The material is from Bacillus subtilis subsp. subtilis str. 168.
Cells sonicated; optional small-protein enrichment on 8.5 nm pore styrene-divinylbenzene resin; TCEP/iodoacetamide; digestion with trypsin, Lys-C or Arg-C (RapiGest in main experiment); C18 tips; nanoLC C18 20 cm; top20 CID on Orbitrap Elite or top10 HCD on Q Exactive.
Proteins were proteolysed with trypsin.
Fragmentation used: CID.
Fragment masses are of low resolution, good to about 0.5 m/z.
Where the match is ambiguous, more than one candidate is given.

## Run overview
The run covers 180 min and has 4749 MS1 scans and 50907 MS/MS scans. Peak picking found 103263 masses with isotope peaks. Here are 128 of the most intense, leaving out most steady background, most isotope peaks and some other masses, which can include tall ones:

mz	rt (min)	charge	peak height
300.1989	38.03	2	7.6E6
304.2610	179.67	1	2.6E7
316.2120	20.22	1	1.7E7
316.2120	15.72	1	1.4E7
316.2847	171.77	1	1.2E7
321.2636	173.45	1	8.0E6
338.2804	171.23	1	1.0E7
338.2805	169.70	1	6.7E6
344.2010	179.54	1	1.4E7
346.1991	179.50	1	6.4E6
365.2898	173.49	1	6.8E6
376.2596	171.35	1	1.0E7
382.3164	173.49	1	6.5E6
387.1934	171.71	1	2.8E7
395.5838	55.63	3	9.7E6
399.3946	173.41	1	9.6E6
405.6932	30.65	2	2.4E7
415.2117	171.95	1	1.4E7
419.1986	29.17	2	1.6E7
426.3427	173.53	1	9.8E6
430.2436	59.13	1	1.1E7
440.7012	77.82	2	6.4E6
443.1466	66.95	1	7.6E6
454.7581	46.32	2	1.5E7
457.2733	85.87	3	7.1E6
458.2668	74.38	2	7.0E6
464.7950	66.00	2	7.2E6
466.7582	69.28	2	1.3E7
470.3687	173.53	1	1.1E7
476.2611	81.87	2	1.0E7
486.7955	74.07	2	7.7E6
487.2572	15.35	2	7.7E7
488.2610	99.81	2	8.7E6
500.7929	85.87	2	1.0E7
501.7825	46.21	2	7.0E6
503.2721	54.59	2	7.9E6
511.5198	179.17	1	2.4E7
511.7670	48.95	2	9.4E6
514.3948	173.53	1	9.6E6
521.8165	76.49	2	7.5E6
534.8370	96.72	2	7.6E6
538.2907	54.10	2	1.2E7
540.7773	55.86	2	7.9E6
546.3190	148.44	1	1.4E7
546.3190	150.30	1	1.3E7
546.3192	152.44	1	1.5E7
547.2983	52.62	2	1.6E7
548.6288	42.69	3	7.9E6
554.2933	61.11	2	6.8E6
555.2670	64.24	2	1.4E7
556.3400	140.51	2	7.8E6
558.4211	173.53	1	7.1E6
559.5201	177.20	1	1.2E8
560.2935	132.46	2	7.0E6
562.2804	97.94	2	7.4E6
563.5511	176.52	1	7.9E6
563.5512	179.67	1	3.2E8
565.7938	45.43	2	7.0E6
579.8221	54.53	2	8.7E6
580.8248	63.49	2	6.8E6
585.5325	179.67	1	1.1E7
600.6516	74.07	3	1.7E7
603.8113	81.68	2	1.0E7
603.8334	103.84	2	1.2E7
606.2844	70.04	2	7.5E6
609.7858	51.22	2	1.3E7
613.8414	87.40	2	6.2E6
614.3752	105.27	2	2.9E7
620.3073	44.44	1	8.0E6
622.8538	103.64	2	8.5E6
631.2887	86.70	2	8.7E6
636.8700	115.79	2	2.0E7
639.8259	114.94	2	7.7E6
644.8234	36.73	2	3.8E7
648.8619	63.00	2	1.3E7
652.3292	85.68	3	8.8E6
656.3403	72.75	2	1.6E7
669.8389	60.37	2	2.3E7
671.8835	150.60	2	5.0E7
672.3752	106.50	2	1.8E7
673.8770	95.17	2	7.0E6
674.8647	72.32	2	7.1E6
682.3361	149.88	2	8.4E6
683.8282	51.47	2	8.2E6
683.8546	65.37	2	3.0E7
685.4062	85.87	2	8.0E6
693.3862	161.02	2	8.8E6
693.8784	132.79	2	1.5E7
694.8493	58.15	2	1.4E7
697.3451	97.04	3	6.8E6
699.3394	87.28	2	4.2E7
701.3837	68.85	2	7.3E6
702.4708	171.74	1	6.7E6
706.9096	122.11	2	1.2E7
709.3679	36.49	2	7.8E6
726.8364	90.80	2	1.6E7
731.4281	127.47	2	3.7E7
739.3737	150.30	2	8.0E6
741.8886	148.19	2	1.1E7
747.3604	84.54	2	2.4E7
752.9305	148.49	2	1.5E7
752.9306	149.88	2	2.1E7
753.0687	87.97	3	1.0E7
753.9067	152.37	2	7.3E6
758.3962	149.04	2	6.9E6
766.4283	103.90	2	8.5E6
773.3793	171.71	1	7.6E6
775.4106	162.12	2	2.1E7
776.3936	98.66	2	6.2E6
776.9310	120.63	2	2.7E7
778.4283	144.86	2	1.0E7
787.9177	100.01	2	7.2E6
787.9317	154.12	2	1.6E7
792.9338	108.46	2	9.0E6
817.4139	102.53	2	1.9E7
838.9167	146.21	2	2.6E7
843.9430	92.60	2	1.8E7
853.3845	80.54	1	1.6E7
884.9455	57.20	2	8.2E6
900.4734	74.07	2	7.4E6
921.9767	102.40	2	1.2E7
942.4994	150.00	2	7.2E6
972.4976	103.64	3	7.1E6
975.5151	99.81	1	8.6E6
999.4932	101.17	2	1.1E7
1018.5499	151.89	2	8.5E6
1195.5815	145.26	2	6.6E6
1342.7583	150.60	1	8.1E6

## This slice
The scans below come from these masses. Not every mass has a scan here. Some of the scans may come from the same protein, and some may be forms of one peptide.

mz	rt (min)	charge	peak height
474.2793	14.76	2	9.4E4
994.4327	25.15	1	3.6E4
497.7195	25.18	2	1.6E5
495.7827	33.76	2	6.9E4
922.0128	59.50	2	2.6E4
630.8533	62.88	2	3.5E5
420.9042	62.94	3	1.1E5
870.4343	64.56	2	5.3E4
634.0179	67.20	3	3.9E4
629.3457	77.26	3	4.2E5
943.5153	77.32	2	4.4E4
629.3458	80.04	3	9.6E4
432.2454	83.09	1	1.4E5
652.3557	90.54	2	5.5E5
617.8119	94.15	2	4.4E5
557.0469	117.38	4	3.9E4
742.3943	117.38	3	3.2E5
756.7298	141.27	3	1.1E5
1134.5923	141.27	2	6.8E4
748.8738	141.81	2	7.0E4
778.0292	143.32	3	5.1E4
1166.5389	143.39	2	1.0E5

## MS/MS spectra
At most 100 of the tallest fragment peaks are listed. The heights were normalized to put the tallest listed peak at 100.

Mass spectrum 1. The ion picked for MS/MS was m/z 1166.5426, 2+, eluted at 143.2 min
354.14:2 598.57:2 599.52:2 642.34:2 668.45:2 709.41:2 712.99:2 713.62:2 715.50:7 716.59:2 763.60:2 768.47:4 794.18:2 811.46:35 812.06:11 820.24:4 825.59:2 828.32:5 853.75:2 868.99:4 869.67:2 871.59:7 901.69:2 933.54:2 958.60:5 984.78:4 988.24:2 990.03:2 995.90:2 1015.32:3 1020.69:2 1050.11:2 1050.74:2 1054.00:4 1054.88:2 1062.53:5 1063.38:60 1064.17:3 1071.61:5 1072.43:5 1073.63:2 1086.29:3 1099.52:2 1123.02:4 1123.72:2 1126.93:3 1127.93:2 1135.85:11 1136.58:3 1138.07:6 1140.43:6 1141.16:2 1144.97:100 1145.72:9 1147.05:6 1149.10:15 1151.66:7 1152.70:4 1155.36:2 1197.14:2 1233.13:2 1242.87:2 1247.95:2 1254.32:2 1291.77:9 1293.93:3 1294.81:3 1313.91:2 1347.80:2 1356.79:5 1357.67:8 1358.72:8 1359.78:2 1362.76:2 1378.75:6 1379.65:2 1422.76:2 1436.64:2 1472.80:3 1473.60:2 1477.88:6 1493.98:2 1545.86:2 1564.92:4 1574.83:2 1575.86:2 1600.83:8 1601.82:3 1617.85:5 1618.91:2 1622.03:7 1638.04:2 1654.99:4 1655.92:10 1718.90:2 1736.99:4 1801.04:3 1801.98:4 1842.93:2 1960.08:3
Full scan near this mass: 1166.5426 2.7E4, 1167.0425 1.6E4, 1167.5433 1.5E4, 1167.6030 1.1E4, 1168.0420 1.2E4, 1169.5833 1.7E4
Fragment ions: 715.50 (y7) | 716.59 (y7+i) | 768.47 (b6) | 811.46 (y14²⁺) | 868.99 (y15²⁺) | 871.59 (y8) | 933.54 (y16²⁺) | 984.78 (y9) | 1063.38 (y18²⁺) | 1291.77 (y11) | 1477.88 (y12) | 1564.92 (y13) | 1600.83 (b12-NH3) | 1601.82 (b12-NH3+i) | 1617.85 (b12) | 1618.91 (b12+i) | 1622.03 (y14) | 1736.99 (y15) | 1801.98 (b14) | 1960.08 (b16)
Best hit: [Carbamyl]-YFLEDGSWFC[Carbamidomethyl]LRPSGTEPK
Estimated confidence: highly likely

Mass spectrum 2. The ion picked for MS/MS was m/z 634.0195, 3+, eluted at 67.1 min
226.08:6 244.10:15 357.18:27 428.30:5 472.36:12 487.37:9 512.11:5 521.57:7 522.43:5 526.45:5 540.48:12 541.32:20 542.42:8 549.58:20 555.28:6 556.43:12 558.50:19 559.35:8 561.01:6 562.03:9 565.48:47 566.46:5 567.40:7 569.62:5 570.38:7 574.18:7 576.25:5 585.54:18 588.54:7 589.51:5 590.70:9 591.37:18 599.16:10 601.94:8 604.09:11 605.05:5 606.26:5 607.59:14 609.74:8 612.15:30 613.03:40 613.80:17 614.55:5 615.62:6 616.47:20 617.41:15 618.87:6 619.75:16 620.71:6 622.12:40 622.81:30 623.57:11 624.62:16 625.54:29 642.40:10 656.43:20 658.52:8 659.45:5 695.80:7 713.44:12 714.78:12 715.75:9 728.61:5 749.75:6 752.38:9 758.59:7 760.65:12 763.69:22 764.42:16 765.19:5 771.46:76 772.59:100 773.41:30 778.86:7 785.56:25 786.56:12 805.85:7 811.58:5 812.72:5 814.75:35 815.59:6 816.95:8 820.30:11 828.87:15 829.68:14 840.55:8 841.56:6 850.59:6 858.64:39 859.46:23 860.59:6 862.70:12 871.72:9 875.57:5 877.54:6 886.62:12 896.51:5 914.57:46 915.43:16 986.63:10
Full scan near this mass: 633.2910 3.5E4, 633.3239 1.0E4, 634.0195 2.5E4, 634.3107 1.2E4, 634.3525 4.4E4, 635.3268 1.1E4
Fragment ions: 244.10 (y2) | 357.18 (y3) | 428.30 (b3) | 472.36 (y4) | 541.32 (b4) | 542.42 (b4+i) | 558.50 (b9²⁺) | 565.48 (y10²⁺) | 567.40 (y5-H2O) | 585.54 (y5 or b15³⁺) | 622.81 (b10²⁺) | 642.40 (b5) | 656.43 (y6) | 658.52 (b11²⁺) | 771.46 (b6) | 772.59 (b13²⁺) | 785.56 (y7) | 786.56 (y7+i) | 828.87 (b14²⁺) | 840.55 (b7-H2O) | 858.64 (b7) | 859.46 (b7+i) | 877.54 (b15²⁺) | 914.57 (y8) | 915.43 (y8+i) | 986.63 (b8)
Best hit: [Carbamidomethyl]-RTLLTESKEEAIDLPK
Estimated confidence: more likely than not

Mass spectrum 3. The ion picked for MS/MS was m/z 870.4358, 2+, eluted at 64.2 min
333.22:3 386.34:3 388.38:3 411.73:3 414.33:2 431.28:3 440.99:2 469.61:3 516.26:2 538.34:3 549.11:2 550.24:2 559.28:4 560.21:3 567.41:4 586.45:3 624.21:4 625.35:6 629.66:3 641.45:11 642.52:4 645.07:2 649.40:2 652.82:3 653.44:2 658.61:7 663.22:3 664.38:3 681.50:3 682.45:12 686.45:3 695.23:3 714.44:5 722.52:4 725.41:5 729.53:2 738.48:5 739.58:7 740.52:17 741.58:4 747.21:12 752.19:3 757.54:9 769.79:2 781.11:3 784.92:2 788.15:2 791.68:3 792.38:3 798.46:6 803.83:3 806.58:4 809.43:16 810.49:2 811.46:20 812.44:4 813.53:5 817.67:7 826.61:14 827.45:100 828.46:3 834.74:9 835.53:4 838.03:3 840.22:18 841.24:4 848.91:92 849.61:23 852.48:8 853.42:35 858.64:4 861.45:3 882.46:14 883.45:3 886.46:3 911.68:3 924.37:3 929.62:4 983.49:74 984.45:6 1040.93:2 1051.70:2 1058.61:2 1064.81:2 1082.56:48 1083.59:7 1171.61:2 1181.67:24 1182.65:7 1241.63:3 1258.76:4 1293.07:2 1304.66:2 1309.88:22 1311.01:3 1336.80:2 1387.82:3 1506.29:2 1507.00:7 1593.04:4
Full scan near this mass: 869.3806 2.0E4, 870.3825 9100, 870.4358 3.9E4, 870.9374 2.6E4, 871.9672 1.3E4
Fragment ions: 333.22 (y3) | 386.34 (y4-H2O) | 414.33 (b4-NH3) | 431.28 (b4) | 559.28 (b5) | 567.41 (y5) | 641.45 (b6-NH3) | 642.52 (b6-NH3+i) | 658.61 (b6) | 664.38 (y6-H2O) | 682.45 (y6) | 729.53 (a7) | 739.58 (b7-H2O) | 740.52 (b7-NH3) | 741.58 (b7-NH3+i) | 757.54 (b7) | 811.46 (y7) | 812.44 (y7+i) | 858.64 (b8) | 882.46 (y8) | 883.45 (y8+i) | 911.68 (b9-H2O) | 929.62 (b9) | 983.49 (y9) | 984.45 (y9+i) | 1058.61 (b10) | 1082.56 (y10) | 1083.59 (y10+i) | 1181.67 (y11) | 1182.65 (y11+i) | 1309.88 (y12) | 1311.01 (y12+i) | 1336.80 (b12) | 1507.00 (b14)
Best hit: MAGK[Carbamyl]QVVTAEDYAVSK
Estimated confidence: highly likely
Could also be: [Carbamyl]-MAGKQVVTAEDYAVSK - less likely

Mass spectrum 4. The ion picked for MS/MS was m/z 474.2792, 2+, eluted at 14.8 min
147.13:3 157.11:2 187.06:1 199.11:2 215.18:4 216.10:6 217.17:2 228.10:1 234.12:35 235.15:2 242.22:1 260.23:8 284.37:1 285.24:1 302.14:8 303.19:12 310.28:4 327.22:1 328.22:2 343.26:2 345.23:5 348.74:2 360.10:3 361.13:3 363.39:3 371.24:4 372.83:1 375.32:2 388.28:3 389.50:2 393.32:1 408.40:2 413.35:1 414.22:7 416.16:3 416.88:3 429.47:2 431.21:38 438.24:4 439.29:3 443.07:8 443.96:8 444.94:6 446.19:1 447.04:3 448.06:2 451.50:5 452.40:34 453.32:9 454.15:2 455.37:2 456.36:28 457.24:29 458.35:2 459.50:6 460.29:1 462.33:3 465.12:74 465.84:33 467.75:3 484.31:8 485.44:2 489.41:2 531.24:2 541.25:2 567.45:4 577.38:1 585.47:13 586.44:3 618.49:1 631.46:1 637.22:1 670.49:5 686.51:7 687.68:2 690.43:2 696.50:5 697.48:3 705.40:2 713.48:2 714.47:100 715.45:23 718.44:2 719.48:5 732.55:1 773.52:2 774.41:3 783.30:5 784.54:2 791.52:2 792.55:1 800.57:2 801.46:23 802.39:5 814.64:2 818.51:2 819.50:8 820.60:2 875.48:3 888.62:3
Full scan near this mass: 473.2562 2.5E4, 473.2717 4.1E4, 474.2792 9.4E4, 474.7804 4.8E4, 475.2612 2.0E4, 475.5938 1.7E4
Fragment ions: 147.13 (y1) | 234.12 (y2) | 345.23 (y3-H2O) | 371.24 (b3) | 456.36 (a4) | 465.12 (prec-H2O²⁺) | 484.31 (b4) | 485.44 (b4+i) | 567.45 (b5-H2O) | 585.47 (b5) | 586.44 (b5+i) | 696.50 (b6-H2O) | 714.47 (b6) | 715.45 (b6+i) | 774.41 (y7-NH3) | 791.52 (y7) | 792.55 (y7+i) | 801.46 (b7) | 802.39 (b7+i)
Best hit: RTLLTESK
Estimated confidence: almost certain

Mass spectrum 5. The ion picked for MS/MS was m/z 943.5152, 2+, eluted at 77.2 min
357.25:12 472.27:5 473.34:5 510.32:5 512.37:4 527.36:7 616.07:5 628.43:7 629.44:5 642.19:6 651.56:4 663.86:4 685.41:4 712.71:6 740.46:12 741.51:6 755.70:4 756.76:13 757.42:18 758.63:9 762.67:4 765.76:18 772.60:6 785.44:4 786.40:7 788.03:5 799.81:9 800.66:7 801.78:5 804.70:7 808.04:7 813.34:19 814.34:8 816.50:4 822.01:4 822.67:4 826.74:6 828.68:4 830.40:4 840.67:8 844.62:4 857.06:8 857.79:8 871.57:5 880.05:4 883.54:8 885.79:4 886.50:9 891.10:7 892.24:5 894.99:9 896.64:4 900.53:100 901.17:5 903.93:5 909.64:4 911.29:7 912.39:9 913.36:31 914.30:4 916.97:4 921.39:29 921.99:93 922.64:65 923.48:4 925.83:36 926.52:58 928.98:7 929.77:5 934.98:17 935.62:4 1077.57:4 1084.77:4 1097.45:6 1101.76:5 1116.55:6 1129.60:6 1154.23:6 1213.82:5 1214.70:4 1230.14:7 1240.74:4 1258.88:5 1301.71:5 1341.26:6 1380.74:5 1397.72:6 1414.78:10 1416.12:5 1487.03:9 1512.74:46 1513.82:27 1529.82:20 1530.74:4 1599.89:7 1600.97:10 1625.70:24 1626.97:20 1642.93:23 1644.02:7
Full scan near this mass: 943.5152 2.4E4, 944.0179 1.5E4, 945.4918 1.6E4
Fragment ions: 357.25 (y3) | 472.27 (y4) | 510.32 (b4-NH3) | 527.36 (b4) | 628.43 (b5) | 740.46 (b6-NH3) | 741.51 (b6-NH3+i) | 757.42 (b6) | 785.44 (y7) | 816.50 (a7) | 1101.76 (b9) | 1129.60 (y10) | 1240.74 (y11-H2O) | 1301.71 (b11) | 1397.72 (b12-NH3) | 1414.78 (b12) | 1512.74 (b13-NH3) | 1513.82 (b13-NH3+i) | 1529.82 (b13) | 1530.74 (b13+i) | 1642.93 (b14) | 1644.02 (b14+i)
Best hit: [Carbamyl]-RTLLTESKEEAIDLPK
Estimated confidence: about even

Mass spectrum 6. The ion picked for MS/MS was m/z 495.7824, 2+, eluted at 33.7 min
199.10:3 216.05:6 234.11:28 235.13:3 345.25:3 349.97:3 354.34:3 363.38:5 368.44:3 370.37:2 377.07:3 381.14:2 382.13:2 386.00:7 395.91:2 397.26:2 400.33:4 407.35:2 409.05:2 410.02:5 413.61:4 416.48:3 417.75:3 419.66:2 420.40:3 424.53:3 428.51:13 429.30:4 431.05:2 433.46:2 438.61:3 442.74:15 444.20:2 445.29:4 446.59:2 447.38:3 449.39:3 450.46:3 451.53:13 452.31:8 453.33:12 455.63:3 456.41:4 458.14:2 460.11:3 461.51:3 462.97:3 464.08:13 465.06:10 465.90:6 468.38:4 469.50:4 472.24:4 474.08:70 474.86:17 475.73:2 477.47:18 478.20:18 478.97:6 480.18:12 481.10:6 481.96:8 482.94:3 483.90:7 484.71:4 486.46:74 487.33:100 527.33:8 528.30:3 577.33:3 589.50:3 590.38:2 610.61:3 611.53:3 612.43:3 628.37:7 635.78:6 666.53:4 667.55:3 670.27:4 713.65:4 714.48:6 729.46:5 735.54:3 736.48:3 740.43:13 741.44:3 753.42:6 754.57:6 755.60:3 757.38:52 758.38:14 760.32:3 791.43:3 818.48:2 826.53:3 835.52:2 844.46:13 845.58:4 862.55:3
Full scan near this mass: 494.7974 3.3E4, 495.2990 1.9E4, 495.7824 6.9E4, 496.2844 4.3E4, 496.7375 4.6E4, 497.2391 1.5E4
Against scan 4, this peptide measures about 43.01 Da heavier. The peaks in common include scan 4's y2 and y7. Shifted by that mass: that scan's b4 to 527.33, b5 to 628.37, b6 to 757.38, b7 to 844.46.
Fragment ions: 234.11 (y2) | 397.26 (b3-NH3) | 464.08 (y4) | 486.46 (prec-H2O²⁺) | 527.33 (b4) | 528.30 (b4+i) | 577.33 (y5) | 628.37 (b5) | 740.43 (b6-NH3) | 741.44 (b6-NH3+i) | 757.38 (b6) | 758.38 (b6+i) | 791.43 (y7) | 844.46 (b7) | 845.58 (b7+i)
Best hit: [Carbamyl]-RTLLTESK
Estimated confidence: more likely than not

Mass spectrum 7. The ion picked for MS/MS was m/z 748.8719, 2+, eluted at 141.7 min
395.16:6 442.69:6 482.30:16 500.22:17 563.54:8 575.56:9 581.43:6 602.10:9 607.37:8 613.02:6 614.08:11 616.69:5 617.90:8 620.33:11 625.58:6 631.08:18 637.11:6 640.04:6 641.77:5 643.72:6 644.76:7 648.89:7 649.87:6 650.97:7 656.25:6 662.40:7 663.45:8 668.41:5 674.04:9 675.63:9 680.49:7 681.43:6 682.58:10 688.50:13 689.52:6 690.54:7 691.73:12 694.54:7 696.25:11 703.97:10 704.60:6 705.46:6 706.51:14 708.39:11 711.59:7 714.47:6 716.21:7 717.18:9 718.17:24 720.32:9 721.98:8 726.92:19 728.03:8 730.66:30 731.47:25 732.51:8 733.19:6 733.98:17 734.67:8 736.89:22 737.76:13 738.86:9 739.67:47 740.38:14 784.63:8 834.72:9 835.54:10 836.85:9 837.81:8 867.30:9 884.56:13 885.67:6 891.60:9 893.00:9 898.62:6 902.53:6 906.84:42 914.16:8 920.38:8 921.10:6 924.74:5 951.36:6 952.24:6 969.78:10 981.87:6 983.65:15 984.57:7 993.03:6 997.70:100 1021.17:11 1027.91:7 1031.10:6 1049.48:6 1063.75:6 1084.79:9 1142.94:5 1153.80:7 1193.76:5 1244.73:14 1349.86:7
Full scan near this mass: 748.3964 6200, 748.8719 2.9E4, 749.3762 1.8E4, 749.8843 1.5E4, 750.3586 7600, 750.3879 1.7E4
Fragment ions: 395.16 (y3-H2O) | 482.30 (b4-H2O) | 500.22 (y4) | 708.39 (y6-H2O) | 739.67 (prec-H2O²⁺) | 884.56 (b7) | 885.67 (b7+i) | 997.70 (y8 or b8) | 1084.79 (b9) | 1244.73 (b10)
Best hit: [Carbamyl]-LITEDRIISC[Carbamidomethyl]FS
Estimated confidence: highly likely

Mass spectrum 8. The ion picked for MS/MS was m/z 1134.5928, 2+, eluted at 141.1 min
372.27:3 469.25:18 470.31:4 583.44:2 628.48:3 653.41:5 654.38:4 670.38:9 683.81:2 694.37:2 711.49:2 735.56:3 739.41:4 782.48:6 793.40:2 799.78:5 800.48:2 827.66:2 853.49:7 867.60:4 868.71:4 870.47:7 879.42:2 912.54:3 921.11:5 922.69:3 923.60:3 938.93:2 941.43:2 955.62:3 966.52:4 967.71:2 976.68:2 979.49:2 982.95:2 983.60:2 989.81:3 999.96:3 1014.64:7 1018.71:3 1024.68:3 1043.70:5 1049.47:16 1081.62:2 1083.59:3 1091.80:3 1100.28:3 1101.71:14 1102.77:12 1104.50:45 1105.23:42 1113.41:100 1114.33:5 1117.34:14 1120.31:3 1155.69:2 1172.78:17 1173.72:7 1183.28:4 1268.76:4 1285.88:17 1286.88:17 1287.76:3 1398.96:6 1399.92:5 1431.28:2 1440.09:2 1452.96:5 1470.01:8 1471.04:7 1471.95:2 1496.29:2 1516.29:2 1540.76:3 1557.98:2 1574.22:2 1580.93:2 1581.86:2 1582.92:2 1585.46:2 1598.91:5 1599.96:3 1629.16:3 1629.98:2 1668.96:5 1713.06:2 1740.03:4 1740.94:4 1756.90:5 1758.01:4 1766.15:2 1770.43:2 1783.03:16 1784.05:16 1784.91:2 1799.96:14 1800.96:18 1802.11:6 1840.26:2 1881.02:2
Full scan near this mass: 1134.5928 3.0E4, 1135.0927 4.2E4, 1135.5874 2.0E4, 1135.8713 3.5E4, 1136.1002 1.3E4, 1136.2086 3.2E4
Fragment ions: 372.27 (y3) | 469.25 (y4) | 470.31 (y4+i) | 583.44 (y5) | 653.41 (b6-NH3) | 670.38 (b6) | 694.37 (y6-NH3) | 711.49 (y6) | 782.48 (b7-NH3) | 853.49 (b8-NH3) | 867.60 (y7) | 870.47 (b8) | 955.62 (a9) | 966.52 (b9-NH3) | 967.71 (b9-NH3+i) | 983.60 (b9) | 1014.64 (y8) | 1049.47 (y19²⁺) | 1083.59 (y9-H2O) | 1101.71 (y9) | 1102.77 (y9+i) | 1155.69 (y10-NH3) | 1172.78 (y10) | 1173.72 (y10+i) | 1268.76 (y11-NH3) | 1285.88 (y11) | 1286.88 (y11+i) | 1398.96 (y12) | 1399.92 (y12+i) | 1452.96 (y13-NH3) | 1470.01 (y13) | 1471.04 (y13+i) | 1557.98 (b14) | 1580.93 (y14-H2O) | 1598.91 (y14) | 1599.96 (y14+i) | 1668.96 (b15-NH3) | 1783.03 (b16-NH3) | 1784.05 (b16-NH3+i) | 1799.96 (b16) | 1800.96 (b16+i) | 1840.26 (y16)
Best hit: [Carbamyl]-QGAEQIEAILASFRQNPPQK
Estimated confidence: highly likely

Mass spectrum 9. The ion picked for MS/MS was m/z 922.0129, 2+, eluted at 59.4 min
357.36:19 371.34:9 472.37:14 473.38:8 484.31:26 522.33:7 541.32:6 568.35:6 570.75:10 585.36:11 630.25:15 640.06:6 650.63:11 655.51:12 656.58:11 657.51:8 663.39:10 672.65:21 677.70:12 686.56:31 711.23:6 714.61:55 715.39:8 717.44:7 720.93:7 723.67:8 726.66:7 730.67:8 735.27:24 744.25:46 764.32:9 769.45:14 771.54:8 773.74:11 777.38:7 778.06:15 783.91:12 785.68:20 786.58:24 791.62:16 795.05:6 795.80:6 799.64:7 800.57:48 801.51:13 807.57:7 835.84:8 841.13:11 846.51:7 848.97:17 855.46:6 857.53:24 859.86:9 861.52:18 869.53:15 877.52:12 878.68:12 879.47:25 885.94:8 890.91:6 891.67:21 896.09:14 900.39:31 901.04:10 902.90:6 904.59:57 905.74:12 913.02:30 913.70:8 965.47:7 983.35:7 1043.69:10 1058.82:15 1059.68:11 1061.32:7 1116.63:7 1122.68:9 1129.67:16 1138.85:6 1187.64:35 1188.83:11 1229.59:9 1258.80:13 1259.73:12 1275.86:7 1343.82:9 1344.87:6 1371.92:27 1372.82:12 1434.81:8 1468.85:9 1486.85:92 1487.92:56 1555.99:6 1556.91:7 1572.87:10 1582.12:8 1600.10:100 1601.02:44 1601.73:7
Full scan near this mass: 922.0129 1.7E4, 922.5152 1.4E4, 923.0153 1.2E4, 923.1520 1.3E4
Against scan 4, this peptide measures about 895.47 Da heavier. The peaks in common include scan 4's b3, b4 and b6. Shifted by that mass: scan 4's y2 to 1129.67 (y10 here).
Fragment ions: 357.36 (y3) | 371.34 (b3) | 472.37 (y4) | 484.31 (b4) | 585.36 (y5 or b5) | 630.25 (y11²⁺ or b11²⁺) | 686.56 (b12²⁺ or a6) | 714.61 (b6) | 744.25 (b13²⁺) | 785.68 (y7) | 800.57 (b14²⁺) | 913.02 (prec-H2O²⁺) | 1058.82 (b9) | 1059.68 (b9+i) | 1129.67 (y10) | 1187.64 (b10) | 1188.83 (b10+i) | 1258.80 (y11 or b11) | 1371.92 (b12) | 1372.82 (b12+i) | 1468.85 (b13-H2O) | 1486.85 (b13) | 1487.92 (b13+i) | 1582.12 (b14-H2O) | 1600.10 (b14) | 1601.02 (b14+i)
Best hit: RTLLTESKEEAIDLPK
Estimated confidence: almost certain

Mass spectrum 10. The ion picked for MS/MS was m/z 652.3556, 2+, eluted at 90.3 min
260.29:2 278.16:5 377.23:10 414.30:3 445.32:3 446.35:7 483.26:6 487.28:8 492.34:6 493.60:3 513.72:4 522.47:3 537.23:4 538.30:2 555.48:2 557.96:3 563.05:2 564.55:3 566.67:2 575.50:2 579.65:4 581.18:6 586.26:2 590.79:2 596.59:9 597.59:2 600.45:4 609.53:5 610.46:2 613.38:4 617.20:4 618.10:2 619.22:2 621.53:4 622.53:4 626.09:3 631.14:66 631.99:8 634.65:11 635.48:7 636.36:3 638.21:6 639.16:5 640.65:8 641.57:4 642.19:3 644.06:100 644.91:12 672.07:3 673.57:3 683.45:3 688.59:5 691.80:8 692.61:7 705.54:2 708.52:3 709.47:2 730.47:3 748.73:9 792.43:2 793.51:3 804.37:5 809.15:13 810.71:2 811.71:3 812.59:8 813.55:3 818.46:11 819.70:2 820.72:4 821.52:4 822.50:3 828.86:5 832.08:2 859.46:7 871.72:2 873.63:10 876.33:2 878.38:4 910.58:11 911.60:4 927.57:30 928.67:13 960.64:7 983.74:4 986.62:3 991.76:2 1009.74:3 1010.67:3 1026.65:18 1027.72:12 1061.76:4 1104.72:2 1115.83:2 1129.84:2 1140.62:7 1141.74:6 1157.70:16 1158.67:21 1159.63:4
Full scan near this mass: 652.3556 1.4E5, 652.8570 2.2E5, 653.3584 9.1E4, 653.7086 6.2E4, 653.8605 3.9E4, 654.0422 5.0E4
Fragment ions: 278.16 (y2) | 377.23 (y3) | 492.34 (y4) | 596.59 (b5) | 597.59 (b5+i) | 683.45 (b6) | 812.59 (b7) | 813.55 (b7+i) | 821.52 (y7) | 910.58 (b8-NH3) | 911.60 (b8-NH3+i) | 927.57 (b8) | 928.67 (b8+i) | 1026.65 (b9) | 1027.72 (b9+i) | 1104.72 (y10) | 1140.62 (b10-NH3) | 1141.74 (b10-NH3+i) | 1157.70 (b10)
Best hit: [Carbamyl]-RLAVLSEDVMK
Estimated confidence: more likely than not

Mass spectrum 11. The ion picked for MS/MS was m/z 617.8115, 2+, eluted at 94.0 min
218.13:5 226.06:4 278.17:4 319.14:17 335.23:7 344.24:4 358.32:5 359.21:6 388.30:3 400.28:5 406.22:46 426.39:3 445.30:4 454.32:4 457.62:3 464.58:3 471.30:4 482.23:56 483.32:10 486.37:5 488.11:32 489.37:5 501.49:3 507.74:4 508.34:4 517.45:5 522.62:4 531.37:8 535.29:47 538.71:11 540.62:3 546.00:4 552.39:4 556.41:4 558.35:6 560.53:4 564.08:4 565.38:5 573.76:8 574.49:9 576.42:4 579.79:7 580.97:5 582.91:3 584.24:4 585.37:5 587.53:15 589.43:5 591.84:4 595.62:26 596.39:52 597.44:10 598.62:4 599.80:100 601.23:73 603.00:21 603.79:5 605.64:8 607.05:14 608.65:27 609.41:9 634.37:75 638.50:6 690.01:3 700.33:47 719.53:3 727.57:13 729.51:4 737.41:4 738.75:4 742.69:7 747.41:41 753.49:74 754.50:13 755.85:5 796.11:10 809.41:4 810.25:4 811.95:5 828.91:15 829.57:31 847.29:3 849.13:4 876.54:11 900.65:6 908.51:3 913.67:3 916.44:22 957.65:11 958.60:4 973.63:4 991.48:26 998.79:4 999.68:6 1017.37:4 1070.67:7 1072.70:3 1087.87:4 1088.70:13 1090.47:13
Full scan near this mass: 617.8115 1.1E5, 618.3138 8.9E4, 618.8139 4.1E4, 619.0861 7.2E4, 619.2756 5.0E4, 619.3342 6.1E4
Fragment ions: 218.13 (y2) | 226.06 (b2-H2O) | 319.14 (y3) | 359.21 (b3) | 406.22 (y4) | 488.11 (b4) | 535.29 (y5) | 601.23 (b5) | 608.65 (prec-H2O²⁺) | 634.37 (y6) | 700.33 (b6) | 747.41 (y7) | 876.54 (y8) | 916.44 (b8) | 991.48 (y9) | 1017.37 (b9) | 1090.47 (y10)
Best hit: [Carbamyl]-TVDEIVESTAK
Estimated confidence: highly likely

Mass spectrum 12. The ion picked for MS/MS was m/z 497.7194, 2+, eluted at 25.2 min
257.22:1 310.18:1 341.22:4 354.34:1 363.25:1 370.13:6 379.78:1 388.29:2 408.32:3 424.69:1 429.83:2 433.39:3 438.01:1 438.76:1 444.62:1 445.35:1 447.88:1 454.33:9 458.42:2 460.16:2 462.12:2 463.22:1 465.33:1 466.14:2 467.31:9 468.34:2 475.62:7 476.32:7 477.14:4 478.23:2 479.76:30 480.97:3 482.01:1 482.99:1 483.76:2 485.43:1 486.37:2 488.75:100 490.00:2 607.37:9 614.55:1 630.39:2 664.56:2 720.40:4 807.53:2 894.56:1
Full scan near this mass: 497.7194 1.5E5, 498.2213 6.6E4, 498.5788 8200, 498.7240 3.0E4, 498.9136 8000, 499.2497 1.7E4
Fragment ions: 370.13 (b4-H2O) | 388.29 (b4) | 488.75 (prec-H2O²⁺) | 607.37 (y5) | 720.40 (y6)
Best hit: [Carbamyl]-GSSLEDSEK
Estimated confidence: highly likely

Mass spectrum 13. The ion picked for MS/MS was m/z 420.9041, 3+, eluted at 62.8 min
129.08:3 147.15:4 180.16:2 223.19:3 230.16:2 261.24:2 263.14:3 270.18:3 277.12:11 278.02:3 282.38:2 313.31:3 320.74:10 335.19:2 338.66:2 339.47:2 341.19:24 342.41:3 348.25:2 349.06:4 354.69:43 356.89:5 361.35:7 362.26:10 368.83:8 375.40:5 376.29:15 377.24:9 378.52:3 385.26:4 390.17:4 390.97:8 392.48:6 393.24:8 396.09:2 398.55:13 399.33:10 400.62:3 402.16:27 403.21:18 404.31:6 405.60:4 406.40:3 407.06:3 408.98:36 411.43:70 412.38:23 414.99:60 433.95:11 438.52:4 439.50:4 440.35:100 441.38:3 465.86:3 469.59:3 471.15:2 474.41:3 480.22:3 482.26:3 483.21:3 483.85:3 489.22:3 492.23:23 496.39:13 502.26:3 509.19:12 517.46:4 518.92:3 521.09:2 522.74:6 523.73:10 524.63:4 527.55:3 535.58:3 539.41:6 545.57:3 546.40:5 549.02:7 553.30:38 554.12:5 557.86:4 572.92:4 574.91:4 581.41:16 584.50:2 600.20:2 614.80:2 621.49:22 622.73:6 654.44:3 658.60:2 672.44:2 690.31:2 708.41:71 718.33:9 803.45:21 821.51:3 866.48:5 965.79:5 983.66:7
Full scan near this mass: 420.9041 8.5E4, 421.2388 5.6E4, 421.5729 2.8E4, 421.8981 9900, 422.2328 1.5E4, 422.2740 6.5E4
Fragment ions: 147.15 (y1) | 270.18 (b2) | 277.12 (b5²⁺) | 320.74 (b6²⁺) | 341.19 (b3) | 354.69 (y6²⁺) | 376.29 (b7-H2O²⁺) | 411.43 (y7²⁺) | 414.99 (prec-H2O³⁺) | 433.95 (b8-H2O²⁺) | 440.35 (b4) | 441.38 (b4+i) | 492.23 (y4) | 496.39 (y9²⁺) | 553.30 (b5 or y10²⁺) | 621.49 (y5) | 708.41 (y6) | 803.45 (y7-H2O) | 821.51 (y7) | 983.66 (b9)
Best hit: RLAVLSEDVMK
Estimated confidence: almost certain

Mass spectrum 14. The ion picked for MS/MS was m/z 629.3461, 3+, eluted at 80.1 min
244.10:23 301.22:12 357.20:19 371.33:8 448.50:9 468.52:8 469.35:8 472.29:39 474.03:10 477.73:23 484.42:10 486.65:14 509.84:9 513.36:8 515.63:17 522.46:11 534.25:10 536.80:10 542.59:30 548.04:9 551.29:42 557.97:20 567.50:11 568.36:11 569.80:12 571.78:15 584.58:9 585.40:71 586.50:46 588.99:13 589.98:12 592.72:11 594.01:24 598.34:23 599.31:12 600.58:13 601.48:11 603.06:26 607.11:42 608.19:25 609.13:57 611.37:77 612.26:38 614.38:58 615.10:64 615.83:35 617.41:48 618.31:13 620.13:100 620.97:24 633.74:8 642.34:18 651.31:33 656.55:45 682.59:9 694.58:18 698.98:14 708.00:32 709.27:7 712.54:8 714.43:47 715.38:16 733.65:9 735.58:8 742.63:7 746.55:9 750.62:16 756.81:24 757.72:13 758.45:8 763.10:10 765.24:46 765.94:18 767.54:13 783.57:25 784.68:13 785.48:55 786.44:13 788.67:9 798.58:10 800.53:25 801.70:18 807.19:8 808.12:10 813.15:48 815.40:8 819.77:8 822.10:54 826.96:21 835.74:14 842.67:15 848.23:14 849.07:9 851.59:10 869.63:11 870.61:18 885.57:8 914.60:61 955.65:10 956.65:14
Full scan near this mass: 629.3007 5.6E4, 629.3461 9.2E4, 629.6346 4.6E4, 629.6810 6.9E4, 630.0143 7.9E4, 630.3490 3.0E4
Against scan 9, this peptide measures about 43.01 Da heavier. Recurring here: scan 9's b3, b4, b6, y3, y4 and y7. Shifted by that mass, divided by the ion's charge: scan 9's b14²⁺ to 822.10.
Fragment ions: 357.20 (y3) | 371.33 (b3) | 468.52 (y12³⁺) | 472.29 (y4) | 484.42 (b4) | 551.29 (b9²⁺) | 568.36 (b5-NH3 or y5-NH3) | 585.40 (y5 or b5) | 615.83 (b10²⁺) | 651.31 (y11²⁺ or b11²⁺) | 656.55 (y6) | 708.00 (b12²⁺) | 714.43 (b6) | 715.38 (b6+i) | 758.45 (y13²⁺) | 765.24 (b13²⁺) | 785.48 (y7) | 786.44 (y7+i) | 822.10 (b14²⁺) | 870.61 (b15²⁺) | 914.60 (y8)
Best hit: RTLLTESK[Carbamyl]EEAIDLPK
Estimated confidence: highly likely

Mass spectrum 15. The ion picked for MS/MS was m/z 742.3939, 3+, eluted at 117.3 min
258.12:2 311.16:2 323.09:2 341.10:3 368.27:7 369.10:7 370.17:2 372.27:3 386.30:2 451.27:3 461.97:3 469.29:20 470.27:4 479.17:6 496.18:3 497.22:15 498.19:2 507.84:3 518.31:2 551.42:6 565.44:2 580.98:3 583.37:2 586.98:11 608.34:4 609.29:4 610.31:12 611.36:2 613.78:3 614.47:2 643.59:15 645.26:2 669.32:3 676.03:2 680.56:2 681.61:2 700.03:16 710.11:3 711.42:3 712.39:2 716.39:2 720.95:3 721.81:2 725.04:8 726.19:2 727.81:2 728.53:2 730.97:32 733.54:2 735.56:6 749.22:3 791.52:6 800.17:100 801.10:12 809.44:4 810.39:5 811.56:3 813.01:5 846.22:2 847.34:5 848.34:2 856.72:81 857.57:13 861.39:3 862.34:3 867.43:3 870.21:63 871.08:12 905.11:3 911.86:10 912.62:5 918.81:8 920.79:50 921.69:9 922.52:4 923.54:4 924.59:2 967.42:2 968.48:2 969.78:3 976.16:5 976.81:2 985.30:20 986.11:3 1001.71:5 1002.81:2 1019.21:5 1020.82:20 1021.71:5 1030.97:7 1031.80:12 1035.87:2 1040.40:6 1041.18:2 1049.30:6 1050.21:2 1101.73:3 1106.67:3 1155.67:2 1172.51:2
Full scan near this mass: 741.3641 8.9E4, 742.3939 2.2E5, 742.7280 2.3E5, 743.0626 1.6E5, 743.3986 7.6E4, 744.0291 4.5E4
Relative to scan 8, this peptide measures about 43.01 Da lighter. The peaks in common include scan 8's y3, y4, y6, y7 and y9.
Fragment ions: 372.27 (y3) | 469.29 (y4) | 470.27 (y4+i) | 496.18 (b5-H2O) | 497.22 (b5-NH3) | 498.19 (b5-NH3+i) | 586.98 (y10²⁺) | 610.31 (b6-NH3) | 611.36 (b6-NH3+i) | 643.59 (y11²⁺) | 700.03 (y12²⁺ or y19³⁺) | 711.42 (y6) | 735.56 (y13²⁺) | 800.17 (y14²⁺) | 810.39 (b8-NH3) | 856.72 (y15²⁺) | 867.43 (y7) | 870.21 (b16-H2O²⁺) | 911.86 (y16-H2O²⁺ or y16-NH3²⁺) | 920.79 (y16²⁺) | 985.30 (y17²⁺) | 1020.82 (y18²⁺) | 1101.73 (y9)
Best hit: QGAEQIEAILASFRQNPPQK
Estimated confidence: almost certain

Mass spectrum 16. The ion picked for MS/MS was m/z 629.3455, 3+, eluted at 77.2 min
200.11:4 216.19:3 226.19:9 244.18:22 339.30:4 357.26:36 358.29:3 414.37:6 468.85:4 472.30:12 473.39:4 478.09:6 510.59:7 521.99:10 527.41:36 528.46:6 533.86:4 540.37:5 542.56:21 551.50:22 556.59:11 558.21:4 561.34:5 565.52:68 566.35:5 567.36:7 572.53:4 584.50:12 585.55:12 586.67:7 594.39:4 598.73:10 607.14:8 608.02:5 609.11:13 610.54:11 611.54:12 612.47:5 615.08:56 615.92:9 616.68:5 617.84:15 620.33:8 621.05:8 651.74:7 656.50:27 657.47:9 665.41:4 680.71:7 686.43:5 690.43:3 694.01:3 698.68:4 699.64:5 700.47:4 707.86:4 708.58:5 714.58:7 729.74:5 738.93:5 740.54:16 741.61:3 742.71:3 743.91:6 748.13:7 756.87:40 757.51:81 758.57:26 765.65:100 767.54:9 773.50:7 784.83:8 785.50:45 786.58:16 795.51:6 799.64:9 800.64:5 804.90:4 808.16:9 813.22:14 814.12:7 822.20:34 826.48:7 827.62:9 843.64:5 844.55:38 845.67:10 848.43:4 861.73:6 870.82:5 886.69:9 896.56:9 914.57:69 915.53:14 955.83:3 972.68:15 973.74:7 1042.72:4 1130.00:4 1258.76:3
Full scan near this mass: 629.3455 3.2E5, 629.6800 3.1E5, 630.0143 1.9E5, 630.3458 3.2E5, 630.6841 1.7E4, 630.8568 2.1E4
Same precursor as scan 14, but 3 min earlier. A modification may sit on another residue here, which would move the fragments between the two sites. The peaks in common include that scan's b9²⁺, b13²⁺, b14²⁺, y3, y4, y6, y7 and y8.
Fragment ions: 200.11 (b1) | 226.19 (y2-H2O) | 244.18 (y2) | 339.30 (y3-H2O) | 357.26 (y3) | 358.29 (y3+i) | 414.37 (b3) | 472.30 (y4) | 473.39 (y4+i) | 521.99 (y9²⁺) | 527.41 (b4) | 528.46 (b4+i) | 551.50 (b9²⁺) | 556.59 (y10-H2O²⁺) | 565.52 (y10²⁺) | 585.55 (y5) | 607.14 (b10-H2O²⁺) | 610.54 (b5-H2O) | 656.50 (y6) | 657.47 (y6+i) | 740.54 (b6-NH3) | 741.61 (b6-NH3+i) | 757.51 (b6) | 758.57 (b6+i) | 765.65 (b13²⁺) | 767.54 (y7-H2O) | 785.50 (y7) | 786.58 (y7+i) | 813.22 (b14-H2O²⁺) | 822.20 (b14²⁺) | 826.48 (b7-H2O) | 844.55 (b7) | 845.67 (b7+i) | 896.56 (y8-H2O) | 914.57 (y8) | 915.53 (y8+i) | 972.68 (b8) | 973.74 (b8+i) | 1042.72 (y9) | 1258.76 (y11)
Best hit: [Carbamyl]-RTLLTESKEEAIDLPK
Estimated confidence: more likely than not

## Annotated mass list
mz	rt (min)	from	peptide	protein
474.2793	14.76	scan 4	RTLLTESK	pgcA
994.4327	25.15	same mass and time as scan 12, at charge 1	[Carbamyl]-GSSLEDSEK	pgcA
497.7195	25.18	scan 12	[Carbamyl]-GSSLEDSEK	pgcA
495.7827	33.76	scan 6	[Carbamyl]-RTLLTESK (uncertain)	pgcA, if the peptide is right
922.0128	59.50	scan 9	RTLLTESKEEAIDLPK	pgcA
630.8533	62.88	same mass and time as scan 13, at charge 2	RLAVLSEDVMK	pgcA
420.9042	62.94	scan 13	RLAVLSEDVMK	pgcA
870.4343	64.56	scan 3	MAGK[Carbamyl]QVVTAEDYAVSK (site uncertain)	pgcA
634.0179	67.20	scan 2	[Carbamidomethyl]-RTLLTESKEEAIDLPK (uncertain)	pgcA, if the peptide is right
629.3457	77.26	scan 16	[Carbamyl]-RTLLTESKEEAIDLPK (uncertain)	pgcA, if the peptide is right
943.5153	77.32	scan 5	[Carbamyl]-RTLLTESKEEAIDLPK (only a guess)	pgcA, if the peptide is right
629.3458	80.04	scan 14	RTLLTESK[Carbamyl]EEAIDLPK	pgcA
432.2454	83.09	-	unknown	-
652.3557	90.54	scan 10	[Carbamyl]-RLAVLSEDVMK (uncertain)	pgcA, if the peptide is right
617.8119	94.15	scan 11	[Carbamyl]-TVDEIVESTAK	pgcA
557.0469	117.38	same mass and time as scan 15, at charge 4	QGAEQIEAILASFRQNPPQK	pgcA
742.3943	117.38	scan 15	QGAEQIEAILASFRQNPPQK	pgcA
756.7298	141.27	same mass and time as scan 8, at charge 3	[Carbamyl]-QGAEQIEAILASFRQNPPQK	pgcA
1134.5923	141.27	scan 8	[Carbamyl]-QGAEQIEAILASFRQNPPQK	pgcA
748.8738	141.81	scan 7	[Carbamyl]-LITEDRIISC[Carbamidomethyl]FS	yqgN
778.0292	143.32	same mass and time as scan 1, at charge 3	[Carbamyl]-YFLEDGSWFC[Carbamidomethyl]LRPSGTEPK	pgcA
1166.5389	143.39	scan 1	[Carbamyl]-YFLEDGSWFC[Carbamidomethyl]LRPSGTEPK	pgcA

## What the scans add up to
- Scans 1, 3, 4, 8, 9, 11, 12, 13, 14 and 15: 8 peptides of Phosphoglucomutase (pgcA, P18159). These scans cover residues 467-518, 524-542 and 551-581 of its 581 residues. Scans 2, 5, 6, 10 and 16 may belong here too.